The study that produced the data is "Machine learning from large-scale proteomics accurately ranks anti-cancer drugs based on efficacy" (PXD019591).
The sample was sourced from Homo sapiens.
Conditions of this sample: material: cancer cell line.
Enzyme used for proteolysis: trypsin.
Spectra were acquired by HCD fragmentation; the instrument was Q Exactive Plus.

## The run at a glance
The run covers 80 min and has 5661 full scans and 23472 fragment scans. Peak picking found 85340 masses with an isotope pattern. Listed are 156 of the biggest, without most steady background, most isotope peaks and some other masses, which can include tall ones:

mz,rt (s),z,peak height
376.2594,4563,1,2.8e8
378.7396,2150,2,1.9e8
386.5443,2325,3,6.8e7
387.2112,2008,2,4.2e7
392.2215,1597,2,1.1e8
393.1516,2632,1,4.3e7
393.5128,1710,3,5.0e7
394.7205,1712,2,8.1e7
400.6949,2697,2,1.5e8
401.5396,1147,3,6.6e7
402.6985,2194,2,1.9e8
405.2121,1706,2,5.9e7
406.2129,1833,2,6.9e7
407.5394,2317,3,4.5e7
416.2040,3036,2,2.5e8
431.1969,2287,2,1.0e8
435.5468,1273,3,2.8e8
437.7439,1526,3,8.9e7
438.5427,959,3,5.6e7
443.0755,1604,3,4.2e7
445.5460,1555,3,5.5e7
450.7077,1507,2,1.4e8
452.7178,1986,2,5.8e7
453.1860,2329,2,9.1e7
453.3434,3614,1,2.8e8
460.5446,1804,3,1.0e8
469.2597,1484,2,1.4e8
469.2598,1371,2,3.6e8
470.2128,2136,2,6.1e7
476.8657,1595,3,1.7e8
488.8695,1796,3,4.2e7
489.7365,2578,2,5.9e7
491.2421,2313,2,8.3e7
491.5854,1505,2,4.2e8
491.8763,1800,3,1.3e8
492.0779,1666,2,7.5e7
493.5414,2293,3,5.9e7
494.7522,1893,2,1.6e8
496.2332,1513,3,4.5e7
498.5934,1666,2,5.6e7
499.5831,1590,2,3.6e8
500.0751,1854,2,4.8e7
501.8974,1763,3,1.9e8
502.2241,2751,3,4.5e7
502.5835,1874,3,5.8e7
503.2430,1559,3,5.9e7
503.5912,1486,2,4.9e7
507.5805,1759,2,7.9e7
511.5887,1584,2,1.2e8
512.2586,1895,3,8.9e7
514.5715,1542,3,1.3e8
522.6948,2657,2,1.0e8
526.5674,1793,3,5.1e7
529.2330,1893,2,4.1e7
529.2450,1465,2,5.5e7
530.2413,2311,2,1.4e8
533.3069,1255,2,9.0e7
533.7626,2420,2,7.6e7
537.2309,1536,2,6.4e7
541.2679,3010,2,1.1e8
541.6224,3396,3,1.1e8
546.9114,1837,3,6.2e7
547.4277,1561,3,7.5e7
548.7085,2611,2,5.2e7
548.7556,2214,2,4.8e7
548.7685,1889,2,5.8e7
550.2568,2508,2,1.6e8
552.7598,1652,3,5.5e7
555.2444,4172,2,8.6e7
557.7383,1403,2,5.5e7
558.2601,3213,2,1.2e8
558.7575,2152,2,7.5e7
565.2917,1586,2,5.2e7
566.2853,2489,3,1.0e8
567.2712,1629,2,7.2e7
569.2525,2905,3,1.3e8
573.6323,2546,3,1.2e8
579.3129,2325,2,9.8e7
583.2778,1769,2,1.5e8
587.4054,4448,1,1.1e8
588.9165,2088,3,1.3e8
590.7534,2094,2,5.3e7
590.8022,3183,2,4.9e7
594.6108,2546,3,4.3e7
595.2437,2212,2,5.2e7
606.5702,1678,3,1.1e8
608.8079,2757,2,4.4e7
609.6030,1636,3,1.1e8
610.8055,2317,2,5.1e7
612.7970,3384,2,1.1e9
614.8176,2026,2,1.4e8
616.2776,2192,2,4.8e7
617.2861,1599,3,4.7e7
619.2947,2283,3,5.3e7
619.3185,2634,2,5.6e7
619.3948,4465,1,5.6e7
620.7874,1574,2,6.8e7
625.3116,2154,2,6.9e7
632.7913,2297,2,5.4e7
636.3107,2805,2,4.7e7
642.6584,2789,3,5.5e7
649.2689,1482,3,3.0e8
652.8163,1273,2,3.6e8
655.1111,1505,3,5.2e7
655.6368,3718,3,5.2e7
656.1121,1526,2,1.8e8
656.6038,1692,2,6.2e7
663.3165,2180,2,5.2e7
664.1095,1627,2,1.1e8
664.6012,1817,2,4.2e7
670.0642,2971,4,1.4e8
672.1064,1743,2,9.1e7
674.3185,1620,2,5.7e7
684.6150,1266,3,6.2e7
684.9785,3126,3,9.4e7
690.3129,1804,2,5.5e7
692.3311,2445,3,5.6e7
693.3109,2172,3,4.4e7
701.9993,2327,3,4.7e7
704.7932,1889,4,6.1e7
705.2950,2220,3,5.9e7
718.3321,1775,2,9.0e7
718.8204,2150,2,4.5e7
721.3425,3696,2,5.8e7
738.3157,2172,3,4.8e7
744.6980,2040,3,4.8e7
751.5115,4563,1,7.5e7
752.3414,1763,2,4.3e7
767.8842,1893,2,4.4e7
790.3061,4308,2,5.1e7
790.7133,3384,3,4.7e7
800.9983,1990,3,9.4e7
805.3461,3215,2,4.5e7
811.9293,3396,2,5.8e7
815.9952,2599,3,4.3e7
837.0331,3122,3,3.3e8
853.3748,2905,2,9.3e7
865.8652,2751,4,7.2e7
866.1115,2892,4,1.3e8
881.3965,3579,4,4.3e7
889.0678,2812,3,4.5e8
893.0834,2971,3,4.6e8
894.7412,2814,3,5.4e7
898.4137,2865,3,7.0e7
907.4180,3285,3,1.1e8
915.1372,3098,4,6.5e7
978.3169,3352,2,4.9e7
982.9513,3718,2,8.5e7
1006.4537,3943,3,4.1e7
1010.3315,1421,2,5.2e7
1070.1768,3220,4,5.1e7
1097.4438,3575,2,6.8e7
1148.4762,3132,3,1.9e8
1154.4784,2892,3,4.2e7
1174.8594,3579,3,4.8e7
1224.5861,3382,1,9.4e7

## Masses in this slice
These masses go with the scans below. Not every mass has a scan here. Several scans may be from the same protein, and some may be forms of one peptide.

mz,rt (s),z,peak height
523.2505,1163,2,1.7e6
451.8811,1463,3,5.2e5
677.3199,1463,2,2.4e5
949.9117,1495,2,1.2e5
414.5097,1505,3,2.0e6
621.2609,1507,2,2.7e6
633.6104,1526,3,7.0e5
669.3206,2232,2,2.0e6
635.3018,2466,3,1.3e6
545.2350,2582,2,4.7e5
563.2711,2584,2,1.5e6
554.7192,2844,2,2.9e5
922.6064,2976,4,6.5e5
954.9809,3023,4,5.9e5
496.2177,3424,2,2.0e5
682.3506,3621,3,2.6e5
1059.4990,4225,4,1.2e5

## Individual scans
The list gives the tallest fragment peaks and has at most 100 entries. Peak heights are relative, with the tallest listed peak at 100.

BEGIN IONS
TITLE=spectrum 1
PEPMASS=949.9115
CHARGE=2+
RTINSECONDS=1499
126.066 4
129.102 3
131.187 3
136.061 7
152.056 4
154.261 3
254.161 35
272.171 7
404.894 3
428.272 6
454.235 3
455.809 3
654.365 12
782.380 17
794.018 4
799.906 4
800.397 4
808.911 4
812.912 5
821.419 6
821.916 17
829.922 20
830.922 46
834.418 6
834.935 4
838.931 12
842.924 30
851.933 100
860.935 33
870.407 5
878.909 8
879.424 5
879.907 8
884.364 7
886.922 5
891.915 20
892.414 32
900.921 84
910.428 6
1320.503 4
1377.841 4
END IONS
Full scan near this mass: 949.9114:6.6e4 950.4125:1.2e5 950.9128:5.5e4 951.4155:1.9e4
Possible identities:
1. RPAEATSSPT(ph)S(ph)PERPR - 40%
2. RPAEATSS(ph)PTS(ph)PERPR - 30%
3. RPAEATS(ph)SPTS(ph)PERPR - 5%
4. RPAEAT(ph)SSPTS(ph)PERPR - 5%
Protein: Multiple myeloma tumor-associated protein 2 (MMTAG2, Q9BU76)
Ions assigned under the best match: 272.171 [y2] | 428.272 [y3] | 654.365 [y5] | 254.161 [b2] | 454.235 [b4] | 800.397 [b8] | 782.380 [b8-H2O] | 879.424 [b9-H2O] | 900.921 [precursor-H3PO4 2+]

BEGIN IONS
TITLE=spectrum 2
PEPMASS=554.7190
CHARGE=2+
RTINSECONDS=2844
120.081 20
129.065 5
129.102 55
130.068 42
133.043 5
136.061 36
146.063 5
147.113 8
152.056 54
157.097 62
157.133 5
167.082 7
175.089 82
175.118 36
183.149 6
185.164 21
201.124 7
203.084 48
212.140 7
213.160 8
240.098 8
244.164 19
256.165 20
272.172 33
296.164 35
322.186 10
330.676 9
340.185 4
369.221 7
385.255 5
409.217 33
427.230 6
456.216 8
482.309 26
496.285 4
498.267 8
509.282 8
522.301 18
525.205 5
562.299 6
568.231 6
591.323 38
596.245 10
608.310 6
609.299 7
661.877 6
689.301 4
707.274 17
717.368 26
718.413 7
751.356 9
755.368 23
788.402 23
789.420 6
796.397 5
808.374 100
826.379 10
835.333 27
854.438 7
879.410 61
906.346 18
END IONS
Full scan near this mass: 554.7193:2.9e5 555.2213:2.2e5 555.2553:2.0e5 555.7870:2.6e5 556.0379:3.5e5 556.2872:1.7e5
Possible identities:
1. MAGC(cam)S(ph)LSFR - 99%
Protein: Sulfotransferase 1A1 (SULT1A1, P50225) (or a close relative)
Ions assigned: 175.118 [y1] | 322.186 [y2] | 409.217 [y3] | 522.301 [y4] | 689.301 [y5] | 906.346 [y7] | 203.084 [b2] | 591.323 [y5-H3PO4] | 296.164 [y5-H3PO4 2+] | 751.356 [y6-H3PO4] | 808.374 [y7-H3PO4] | 879.410 [y8-H3PO4] | 175.089 [a2] | 129.065 [internal AG] | 201.124 [internal LS] | 120.081 [Imm-F] | 133.043 [Imm-C(cam)]

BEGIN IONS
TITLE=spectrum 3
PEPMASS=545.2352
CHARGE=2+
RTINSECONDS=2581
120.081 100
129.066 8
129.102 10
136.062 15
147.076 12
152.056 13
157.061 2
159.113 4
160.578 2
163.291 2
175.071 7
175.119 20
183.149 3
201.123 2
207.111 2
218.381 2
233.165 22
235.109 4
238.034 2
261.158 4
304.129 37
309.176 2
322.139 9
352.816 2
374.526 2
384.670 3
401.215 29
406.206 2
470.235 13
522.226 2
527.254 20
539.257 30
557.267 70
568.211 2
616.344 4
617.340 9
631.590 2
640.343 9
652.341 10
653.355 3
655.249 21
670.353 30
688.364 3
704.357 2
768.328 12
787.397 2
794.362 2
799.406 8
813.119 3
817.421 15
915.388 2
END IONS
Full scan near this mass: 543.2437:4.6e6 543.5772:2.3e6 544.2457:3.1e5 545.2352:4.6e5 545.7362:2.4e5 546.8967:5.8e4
Possible identities:
1. SSFLSS(ph)PER - 99%
Protein: C2 domain-containing protein 3 (C2CD3, Q4AC94)
Ions assigned: 175.119 [y1] | 401.215 [y3] | 568.211 [y4] | 655.249 [y5] | 768.328 [y6] | 384.670 [y6 2+] | 915.388 [y7] | 175.071 [b2] | 322.139 [b3] | 470.235 [y4-H3PO4] | 557.267 [y5-H3PO4] | 670.353 [y6-H3PO4] | 817.421 [y7-H3PO4] | 157.061 [b2-H2O] | 304.129 [b3-H2O] | 147.076 [a2] | 201.123 [internal LS] | 207.111 [internal SF-CO] | 233.165 [internal FL-CO] | 235.109 [internal SF] | 261.158 [internal FL] | 120.081 [Imm-F]

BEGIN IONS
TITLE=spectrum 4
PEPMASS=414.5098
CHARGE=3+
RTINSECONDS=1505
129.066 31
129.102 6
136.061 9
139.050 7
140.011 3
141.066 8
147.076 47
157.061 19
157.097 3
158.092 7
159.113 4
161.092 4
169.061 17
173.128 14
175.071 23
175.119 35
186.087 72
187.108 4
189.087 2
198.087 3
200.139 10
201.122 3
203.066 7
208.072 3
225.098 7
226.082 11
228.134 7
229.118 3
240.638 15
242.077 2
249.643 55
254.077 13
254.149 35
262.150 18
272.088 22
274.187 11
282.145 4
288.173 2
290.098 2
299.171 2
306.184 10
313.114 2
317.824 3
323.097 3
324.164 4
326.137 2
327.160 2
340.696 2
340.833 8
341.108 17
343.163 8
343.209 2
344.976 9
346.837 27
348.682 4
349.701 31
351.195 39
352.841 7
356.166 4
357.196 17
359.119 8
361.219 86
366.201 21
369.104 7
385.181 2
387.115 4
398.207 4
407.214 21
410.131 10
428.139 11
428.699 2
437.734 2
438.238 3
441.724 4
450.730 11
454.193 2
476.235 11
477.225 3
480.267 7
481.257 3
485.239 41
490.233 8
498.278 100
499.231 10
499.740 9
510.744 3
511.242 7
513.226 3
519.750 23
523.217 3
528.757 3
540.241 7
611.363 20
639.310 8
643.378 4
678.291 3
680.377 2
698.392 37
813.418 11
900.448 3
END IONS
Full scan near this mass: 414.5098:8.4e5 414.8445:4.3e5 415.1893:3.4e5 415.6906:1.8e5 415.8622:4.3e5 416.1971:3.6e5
Possible identities:
1. SSS(ph)SDSIHSVR - 85%
2. SSSS(ph)DSIHSVR - 10%
Protein: Protein phosphatase Slingshot homolog 1 (SSH1, Q8WYL5)
Ions assigned under the best match: 175.119 [y1] | 274.187 [y2] | 361.219 [y3] | 498.278 [y4] | 249.643 [y4 2+] | 611.363 [y5] | 306.184 [y5 2+] | 698.392 [y6] | 349.701 [y6 2+] | 813.418 [y7] | 407.214 [y7 2+] | 900.448 [y8] | 450.730 [y8 2+] | 175.071 [b2] | 158.092 [y1-NH3] | 343.209 [y3-H2O] | 480.267 [y4-H2O] | 240.638 [y4-H2O 2+] | 680.377 [y6-H2O] | 340.696 [y6-H2O 2+] | 398.207 [y7-H2O 2+] | 441.724 [y8-H2O 2+] | 485.239 [y9-H3PO4 2+] | 528.757 [y10-H3PO4 2+] | 157.061 [b2-H2O] | 147.076 [a2] | 159.113 [internal SV-CO] | 173.128 [internal SI-CO] | 187.108 [internal SV] | 201.122 [internal SI] | 203.066 [internal SD] | 225.098 [internal HS] | 272.088 [internal SDS-H2O] | 290.098 [internal SDS] | 324.164 [internal HSV]

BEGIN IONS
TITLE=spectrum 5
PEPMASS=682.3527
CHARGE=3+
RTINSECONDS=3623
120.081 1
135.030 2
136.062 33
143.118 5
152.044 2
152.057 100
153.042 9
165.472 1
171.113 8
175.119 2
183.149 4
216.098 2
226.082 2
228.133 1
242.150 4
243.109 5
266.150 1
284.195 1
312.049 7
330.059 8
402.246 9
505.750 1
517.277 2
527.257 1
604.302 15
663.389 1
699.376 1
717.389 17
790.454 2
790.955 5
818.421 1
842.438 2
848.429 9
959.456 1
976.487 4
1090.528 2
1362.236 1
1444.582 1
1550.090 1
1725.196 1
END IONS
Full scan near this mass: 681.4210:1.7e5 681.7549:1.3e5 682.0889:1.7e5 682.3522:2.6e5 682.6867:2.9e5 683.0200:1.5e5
Possible identities:
1. AVLQNTSQINQMLSDLNR - 99%
Protein: DNA-binding protein RFX2 (RFX2, P48378) (or a close relative)
Ions assigned: 175.119 [y1] | 402.246 [y3] | 517.277 [y4] | 604.302 [y5] | 717.389 [y6] | 848.429 [y7] | 976.487 [y8] | 1090.528 [y9] | 171.113 [b2] | 284.195 [b3] | 842.438 [b8] | 699.376 [y6-H2O] | 959.456 [y8-NH3] | 143.118 [a2]

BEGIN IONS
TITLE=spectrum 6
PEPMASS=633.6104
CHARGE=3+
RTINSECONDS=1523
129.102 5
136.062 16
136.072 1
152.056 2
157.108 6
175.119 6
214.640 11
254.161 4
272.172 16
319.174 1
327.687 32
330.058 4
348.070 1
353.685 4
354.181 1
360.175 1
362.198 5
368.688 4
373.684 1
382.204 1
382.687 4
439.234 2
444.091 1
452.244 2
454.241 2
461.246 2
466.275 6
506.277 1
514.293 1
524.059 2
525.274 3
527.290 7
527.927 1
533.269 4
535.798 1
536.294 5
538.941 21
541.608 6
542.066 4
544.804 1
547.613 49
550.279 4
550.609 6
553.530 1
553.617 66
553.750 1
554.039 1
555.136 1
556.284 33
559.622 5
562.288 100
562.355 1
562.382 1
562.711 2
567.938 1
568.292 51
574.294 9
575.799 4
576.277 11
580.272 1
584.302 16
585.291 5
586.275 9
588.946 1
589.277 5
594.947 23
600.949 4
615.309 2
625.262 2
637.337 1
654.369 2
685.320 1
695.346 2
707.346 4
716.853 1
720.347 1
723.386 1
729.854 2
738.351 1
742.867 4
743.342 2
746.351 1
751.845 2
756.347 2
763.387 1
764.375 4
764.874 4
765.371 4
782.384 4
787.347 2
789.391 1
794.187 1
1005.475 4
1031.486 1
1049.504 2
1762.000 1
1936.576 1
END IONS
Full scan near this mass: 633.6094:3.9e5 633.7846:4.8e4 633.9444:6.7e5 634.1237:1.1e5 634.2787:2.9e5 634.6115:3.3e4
Possible identities:
1. RPAEATS(ph)SPTS(ph)PERPR - 40%
2. RPAEAT(ph)SSPTS(ph)PERPR - 25%
3. RPAEATSS(ph)PTS(ph)PERPR - 20%
Protein: Multiple myeloma tumor-associated protein 2 (MMTAG2, Q9BU76)
Ions assigned under the best match: 175.119 [y1] | 272.172 [y2] | 214.640 [y3 2+] | 654.369 [y5] | 327.687 [y5 2+] | 553.750 [y9 2+] | 254.161 [b2] | 454.241 [b4] | 525.274 [b5] | 157.108 [y1-H2O] | 637.337 [y5-NH3] | 319.174 [y5-NH3 2+] | 723.386 [y6-H3PO4] | 362.198 [y6-H3PO4 2+] | 461.246 [y8-H3PO4 2+] | 695.346 [b7-H3PO4] | 782.384 [b8-H3PO4] | 600.949 [precursor-H3PO4 3+]

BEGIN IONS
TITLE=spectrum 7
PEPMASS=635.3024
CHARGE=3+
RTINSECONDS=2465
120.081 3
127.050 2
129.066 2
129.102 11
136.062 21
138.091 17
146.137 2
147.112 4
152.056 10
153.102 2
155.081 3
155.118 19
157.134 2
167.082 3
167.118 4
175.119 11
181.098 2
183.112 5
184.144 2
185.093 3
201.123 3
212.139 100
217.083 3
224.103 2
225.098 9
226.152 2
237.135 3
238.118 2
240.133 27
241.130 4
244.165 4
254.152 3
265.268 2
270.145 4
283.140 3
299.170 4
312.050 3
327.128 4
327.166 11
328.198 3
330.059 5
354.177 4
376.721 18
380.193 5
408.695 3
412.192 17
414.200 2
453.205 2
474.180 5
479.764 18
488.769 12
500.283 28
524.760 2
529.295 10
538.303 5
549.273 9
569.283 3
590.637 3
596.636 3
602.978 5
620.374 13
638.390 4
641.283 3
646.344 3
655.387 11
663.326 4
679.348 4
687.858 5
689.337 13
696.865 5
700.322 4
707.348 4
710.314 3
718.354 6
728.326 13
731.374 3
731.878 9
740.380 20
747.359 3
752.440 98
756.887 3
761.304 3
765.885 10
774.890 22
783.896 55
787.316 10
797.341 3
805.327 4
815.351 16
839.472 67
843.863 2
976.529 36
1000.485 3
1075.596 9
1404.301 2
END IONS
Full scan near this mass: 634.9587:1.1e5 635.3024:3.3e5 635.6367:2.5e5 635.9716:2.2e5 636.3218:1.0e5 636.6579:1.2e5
Possible identities:
1. GS(ph)ISSTSEVHSPPNVGLR - 85%
2. GSIS(ph)STSEVHSPPNVGLR - 10%
Protein: PH-interacting protein (PHIP, Q8WWQ0)
Ions assigned under the best match: 175.119 [y1] | 655.387 [y6] | 328.198 [y6 2+] | 752.440 [y7] | 376.721 [y7 2+] | 839.472 [y8] | 976.529 [y9] | 488.769 [y9 2+] | 1075.596 [y10] | 538.303 [y10 2+] | 646.344 [y12 2+] | 696.865 [y13 2+] | 740.380 [y14 2+] | 783.896 [y15 2+] | 479.764 [y9-H2O 2+] | 529.295 [y10-H2O 2+] | 687.858 [y13-H2O 2+] | 731.374 [y14-H2O 2+] | 774.890 [y15-H2O 2+] | 127.050 [b2-H3PO4] | 240.133 [b3-H3PO4] | 327.166 [b4-H3PO4] | 414.200 [b5-H3PO4] | 167.082 [internal SP-H2O] | 183.112 [internal IS-H2O] | 185.093 [internal SP] | 201.123 [internal IS] | 217.083 [internal SE] | 225.098 [internal HS] | 237.135 [internal VH] | 453.205 [internal SEVH]

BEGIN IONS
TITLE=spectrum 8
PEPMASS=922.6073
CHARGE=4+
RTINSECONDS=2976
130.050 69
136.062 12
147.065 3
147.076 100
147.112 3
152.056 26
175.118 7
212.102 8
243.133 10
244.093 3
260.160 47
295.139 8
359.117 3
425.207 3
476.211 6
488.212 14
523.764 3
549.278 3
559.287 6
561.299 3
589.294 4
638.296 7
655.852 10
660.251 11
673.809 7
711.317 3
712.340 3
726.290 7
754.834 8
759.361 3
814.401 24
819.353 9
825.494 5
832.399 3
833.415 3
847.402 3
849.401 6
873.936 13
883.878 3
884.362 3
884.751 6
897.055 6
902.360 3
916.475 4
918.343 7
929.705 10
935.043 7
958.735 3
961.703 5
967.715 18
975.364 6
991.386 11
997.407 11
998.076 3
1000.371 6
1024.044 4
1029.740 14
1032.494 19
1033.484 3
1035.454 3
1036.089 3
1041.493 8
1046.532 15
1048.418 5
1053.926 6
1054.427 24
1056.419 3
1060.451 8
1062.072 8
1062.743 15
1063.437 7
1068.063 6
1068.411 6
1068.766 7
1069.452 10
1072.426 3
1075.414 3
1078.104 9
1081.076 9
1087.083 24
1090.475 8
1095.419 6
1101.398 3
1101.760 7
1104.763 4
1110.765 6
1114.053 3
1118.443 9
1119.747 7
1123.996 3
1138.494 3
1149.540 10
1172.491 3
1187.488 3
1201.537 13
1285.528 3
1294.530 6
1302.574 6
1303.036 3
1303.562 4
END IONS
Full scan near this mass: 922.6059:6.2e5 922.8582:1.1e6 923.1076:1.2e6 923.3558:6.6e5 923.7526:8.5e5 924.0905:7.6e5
Possible identities:
1. TRDDGDEEGLLTHS(ph)EEELEHSQDT(ph)DADDGALQ - 55%
2. TRDDGDEEGLLTHS(ph)EEELEHS(ph)QDTDADDGALQ - 20%
3. TRDDGDEEGLLT(ph)HSEEELEHSQDT(ph)DADDGALQ - 15%
4. TRDDGDEEGLLT(ph)HSEEELEHS(ph)QDTDADDGALQ - 5%
Protein: RNA-binding protein Raly (RALY, Q9UKM9)
Ions assigned under the best match: 147.076 [y1] | 260.160 [y2] | 1048.418 [y27 3+] | 488.212 [b4] | 660.251 [b6] | 918.343 [b8] | 975.364 [b9] | 1201.537 [b11] | 1302.574 [b12] | 1053.926 [b18 2+] | 1118.443 [b19 2+] | 1294.530 [b22 2+] | 1000.371 [b25 3+] | 1024.044 [b26 3+] | 1119.747 [b29 3+] | 130.050 [y1-NH3] | 243.133 [y2-NH3] | 711.317 [b13-H2O 2+] | 754.834 [b14-H3PO4 2+] | 819.353 [b15-H3PO4 2+] | 883.878 [b16-H3PO4 2+] | 1069.452 [b19-H3PO4 2+] | 1285.528 [b22-H2O 2+] | 1303.036 [b23-H3PO4 2+] | 244.093 [internal QD] | 359.117 [internal ADDG]

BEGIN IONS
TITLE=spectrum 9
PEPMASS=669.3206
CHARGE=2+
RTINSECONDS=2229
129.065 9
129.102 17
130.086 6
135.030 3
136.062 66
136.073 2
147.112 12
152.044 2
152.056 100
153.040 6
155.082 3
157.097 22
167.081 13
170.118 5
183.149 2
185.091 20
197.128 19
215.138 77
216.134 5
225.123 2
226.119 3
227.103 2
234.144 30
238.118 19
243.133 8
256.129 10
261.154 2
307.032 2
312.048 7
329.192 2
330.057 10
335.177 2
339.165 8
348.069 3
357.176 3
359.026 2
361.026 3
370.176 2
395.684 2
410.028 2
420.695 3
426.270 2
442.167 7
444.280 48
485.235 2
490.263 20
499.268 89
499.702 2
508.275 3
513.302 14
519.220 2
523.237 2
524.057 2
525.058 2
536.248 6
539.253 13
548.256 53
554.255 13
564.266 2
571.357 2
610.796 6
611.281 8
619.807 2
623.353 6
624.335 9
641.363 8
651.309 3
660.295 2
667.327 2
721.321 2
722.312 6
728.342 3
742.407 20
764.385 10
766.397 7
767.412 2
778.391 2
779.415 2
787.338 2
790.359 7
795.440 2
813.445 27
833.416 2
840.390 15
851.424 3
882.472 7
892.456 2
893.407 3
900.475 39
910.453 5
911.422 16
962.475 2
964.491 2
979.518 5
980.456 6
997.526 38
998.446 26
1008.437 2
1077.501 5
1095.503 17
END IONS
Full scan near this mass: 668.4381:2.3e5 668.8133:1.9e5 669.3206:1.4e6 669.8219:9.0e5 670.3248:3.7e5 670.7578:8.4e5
Possible identities:
1. EIPSATQS(ph)PISK - 99%
Protein: Myb-binding protein 1A (MYBBP1A, Q9BQG0)
Ions assigned: 147.112 [y1] | 234.144 [y2] | 444.280 [y4] | 611.281 [y5] | 370.176 [y6 2+] | 840.390 [y7] | 420.695 [y7 2+] | 911.422 [y8] | 998.446 [y9] | 1095.503 [y10] | 548.256 [y10 2+] | 243.133 [b2] | 129.102 [y1-H2O] | 130.086 [y1-NH3] | 216.134 [y2-H2O] | 426.270 [y4-H2O] | 513.302 [y5-H3PO4] | 641.363 [y6-H3PO4] | 721.321 [y6-H2O] | 722.312 [y6-NH3] | 742.407 [y7-H3PO4] | 813.445 [y8-H3PO4] | 893.407 [y8-H2O] | 900.475 [y9-H3PO4] | 997.526 [y10-H3PO4] | 1077.501 [y10-H2O] | 499.268 [y10-H3PO4 2+] | 539.253 [y10-H2O 2+] | 225.123 [b2-H2O] | 215.138 [a2] | 157.097 [internal PS-CO] | 167.081 [internal PS-H2O] | 185.091 [internal PS] | 238.118 [internal PSA-H2O] | 256.129 [internal PSA] | 357.176 [internal PSAT] | 485.235 [internal PSATQ]

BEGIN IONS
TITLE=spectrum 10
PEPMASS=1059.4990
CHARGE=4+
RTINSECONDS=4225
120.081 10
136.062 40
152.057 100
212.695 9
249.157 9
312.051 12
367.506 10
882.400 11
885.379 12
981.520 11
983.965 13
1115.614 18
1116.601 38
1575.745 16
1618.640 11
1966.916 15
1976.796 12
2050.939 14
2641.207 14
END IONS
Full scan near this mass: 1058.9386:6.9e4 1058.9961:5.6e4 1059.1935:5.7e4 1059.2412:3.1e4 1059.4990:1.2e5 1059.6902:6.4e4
Possible identities: none found

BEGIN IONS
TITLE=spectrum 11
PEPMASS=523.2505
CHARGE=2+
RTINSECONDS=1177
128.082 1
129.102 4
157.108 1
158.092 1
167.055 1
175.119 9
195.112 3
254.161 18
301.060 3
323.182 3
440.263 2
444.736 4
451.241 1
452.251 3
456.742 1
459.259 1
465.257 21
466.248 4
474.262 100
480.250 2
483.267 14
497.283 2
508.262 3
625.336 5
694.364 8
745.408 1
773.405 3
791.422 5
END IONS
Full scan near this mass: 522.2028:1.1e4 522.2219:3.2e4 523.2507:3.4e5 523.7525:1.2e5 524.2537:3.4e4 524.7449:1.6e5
Possible identities:
1. RPS(ph)QGPPAR - 99%
Protein: 182 kDa tankyrase-1-binding protein (TNKS1BP1, Q9C0C2)
Ions assigned: 175.119 [y1] | 440.263 [y4] | 497.283 [y5] | 625.336 [y6] | 254.161 [b2] | 157.108 [y1-H2O] | 158.092 [y1-NH3] | 694.364 [y7-H3PO4] | 791.422 [y8-H3PO4] | 323.182 [b3-H3PO4] | 451.241 [b4-H3PO4] | 508.262 [b5-H3PO4] | 773.405 [b8-H3PO4] | 474.262 [precursor-H3PO4 2+] | 195.112 [internal PP]

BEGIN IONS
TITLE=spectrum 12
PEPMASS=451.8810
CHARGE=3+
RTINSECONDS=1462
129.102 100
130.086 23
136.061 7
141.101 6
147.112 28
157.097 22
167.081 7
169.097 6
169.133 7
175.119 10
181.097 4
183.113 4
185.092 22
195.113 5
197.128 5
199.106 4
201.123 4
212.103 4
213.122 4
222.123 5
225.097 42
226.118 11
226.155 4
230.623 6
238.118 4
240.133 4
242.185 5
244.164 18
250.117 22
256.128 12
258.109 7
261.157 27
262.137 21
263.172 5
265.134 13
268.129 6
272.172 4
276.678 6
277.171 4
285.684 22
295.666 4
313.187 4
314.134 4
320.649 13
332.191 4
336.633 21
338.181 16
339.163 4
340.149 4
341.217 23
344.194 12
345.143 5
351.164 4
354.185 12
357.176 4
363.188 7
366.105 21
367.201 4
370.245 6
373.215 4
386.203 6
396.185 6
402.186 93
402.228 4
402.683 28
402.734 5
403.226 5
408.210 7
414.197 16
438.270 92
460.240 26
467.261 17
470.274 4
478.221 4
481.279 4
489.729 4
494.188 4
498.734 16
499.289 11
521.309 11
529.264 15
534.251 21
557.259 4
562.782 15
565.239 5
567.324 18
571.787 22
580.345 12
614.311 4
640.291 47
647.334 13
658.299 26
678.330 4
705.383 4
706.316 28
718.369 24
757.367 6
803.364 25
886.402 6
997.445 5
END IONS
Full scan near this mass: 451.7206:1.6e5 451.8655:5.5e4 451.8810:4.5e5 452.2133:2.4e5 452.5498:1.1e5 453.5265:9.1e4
Possible identities:
1. IKQEVES(ph)PTDK - 99%
Protein: Transcriptional activator Myb (MYB, P10242)
Ions assigned: 147.112 [y1] | 262.137 [y2] | 363.188 [y3] | 460.240 [y4] | 230.623 [y4 2+] | 242.185 [b2] | 370.245 [b3] | 499.289 [b4] | 129.102 [y1-H2O] | 130.086 [y1-NH3] | 529.264 [y5-H3PO4] | 265.134 [y5-H3PO4 2+] | 658.299 [y6-H3PO4] | 757.367 [y7-H3PO4] | 886.402 [y8-H3PO4] | 571.787 [y10-H3PO4 2+] | 481.279 [b4-H2O] | 580.345 [b5-H2O]

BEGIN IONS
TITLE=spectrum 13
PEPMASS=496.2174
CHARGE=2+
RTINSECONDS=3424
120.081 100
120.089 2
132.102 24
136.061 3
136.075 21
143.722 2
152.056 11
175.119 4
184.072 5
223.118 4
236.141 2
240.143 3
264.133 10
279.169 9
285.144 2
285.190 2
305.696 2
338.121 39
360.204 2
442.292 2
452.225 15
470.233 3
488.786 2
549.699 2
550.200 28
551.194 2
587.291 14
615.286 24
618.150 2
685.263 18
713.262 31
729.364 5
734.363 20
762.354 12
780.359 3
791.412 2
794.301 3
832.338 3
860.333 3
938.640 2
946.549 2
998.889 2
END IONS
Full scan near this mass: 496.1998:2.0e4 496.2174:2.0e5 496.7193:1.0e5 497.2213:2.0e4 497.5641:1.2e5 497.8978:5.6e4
Possible identities:
1. RT(ph)PDYFL - 99%
Protein: Serine/threonine-protein phosphatase 2A catalytic subunit alpha isoform (PPP2CA, P67775) (or a close relative)
Ions assigned: 132.102 [y1] | 279.169 [y2] | 338.121 [b2] | 550.200 [b4] | 713.262 [b5] | 860.333 [b6] | 240.143 [b2-H3PO4] | 452.225 [b4-H3PO4] | 615.286 [b5-H3PO4] | 762.354 [b6-H3PO4] | 832.338 [a6] | 120.081 [Imm-F] | 136.075 [Imm-Y]

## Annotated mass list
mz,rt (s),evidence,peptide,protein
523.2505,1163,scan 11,RPS(ph)QGPPAR,TNKS1BP1
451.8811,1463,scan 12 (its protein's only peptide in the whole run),IKQEVES(ph)PTDK,MYB (rests on one peptide)
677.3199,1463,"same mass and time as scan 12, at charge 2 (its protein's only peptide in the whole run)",IKQEVES(ph)PTDK,MYB (rests on one peptide)
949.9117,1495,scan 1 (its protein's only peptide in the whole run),RPAEATSSPT(ph)S(ph)PERPR (site uncertain),MMTAG2 (rests on one peptide)
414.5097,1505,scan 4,SSS(ph)SDSIHSVR (site uncertain),SSH1
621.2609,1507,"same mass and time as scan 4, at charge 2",SSS(ph)SDSIHSVR (site uncertain),SSH1
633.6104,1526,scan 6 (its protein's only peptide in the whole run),RPAEATS(ph)SPTS(ph)PERPR (site uncertain),MMTAG2 (rests on one peptide)
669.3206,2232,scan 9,EIPSATQS(ph)PISK,MYBBP1A
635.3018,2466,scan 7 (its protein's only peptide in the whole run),GS(ph)ISSTSEVHSPPNVGLR (site uncertain),PHIP (rests on one peptide)
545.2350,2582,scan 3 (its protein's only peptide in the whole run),SSFLSS(ph)PER,C2CD3 (rests on one peptide)
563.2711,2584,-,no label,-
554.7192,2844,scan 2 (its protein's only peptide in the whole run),MAGC(cam)S(ph)LSFR,SULT1A1 (or a close relative) (rests on one peptide)
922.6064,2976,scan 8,TRDDGDEEGLLTHS(ph)EEELEHSQDT(ph)DADDGALQ (site uncertain),RALY
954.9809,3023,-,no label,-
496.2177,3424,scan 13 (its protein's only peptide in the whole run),RT(ph)PDYFL,PPP2CA (or a close relative) (rests on one peptide)
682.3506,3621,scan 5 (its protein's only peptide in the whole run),AVLQNTSQINQMLSDLNR,RFX2 (or a close relative) (rests on one peptide)
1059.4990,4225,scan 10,no label,-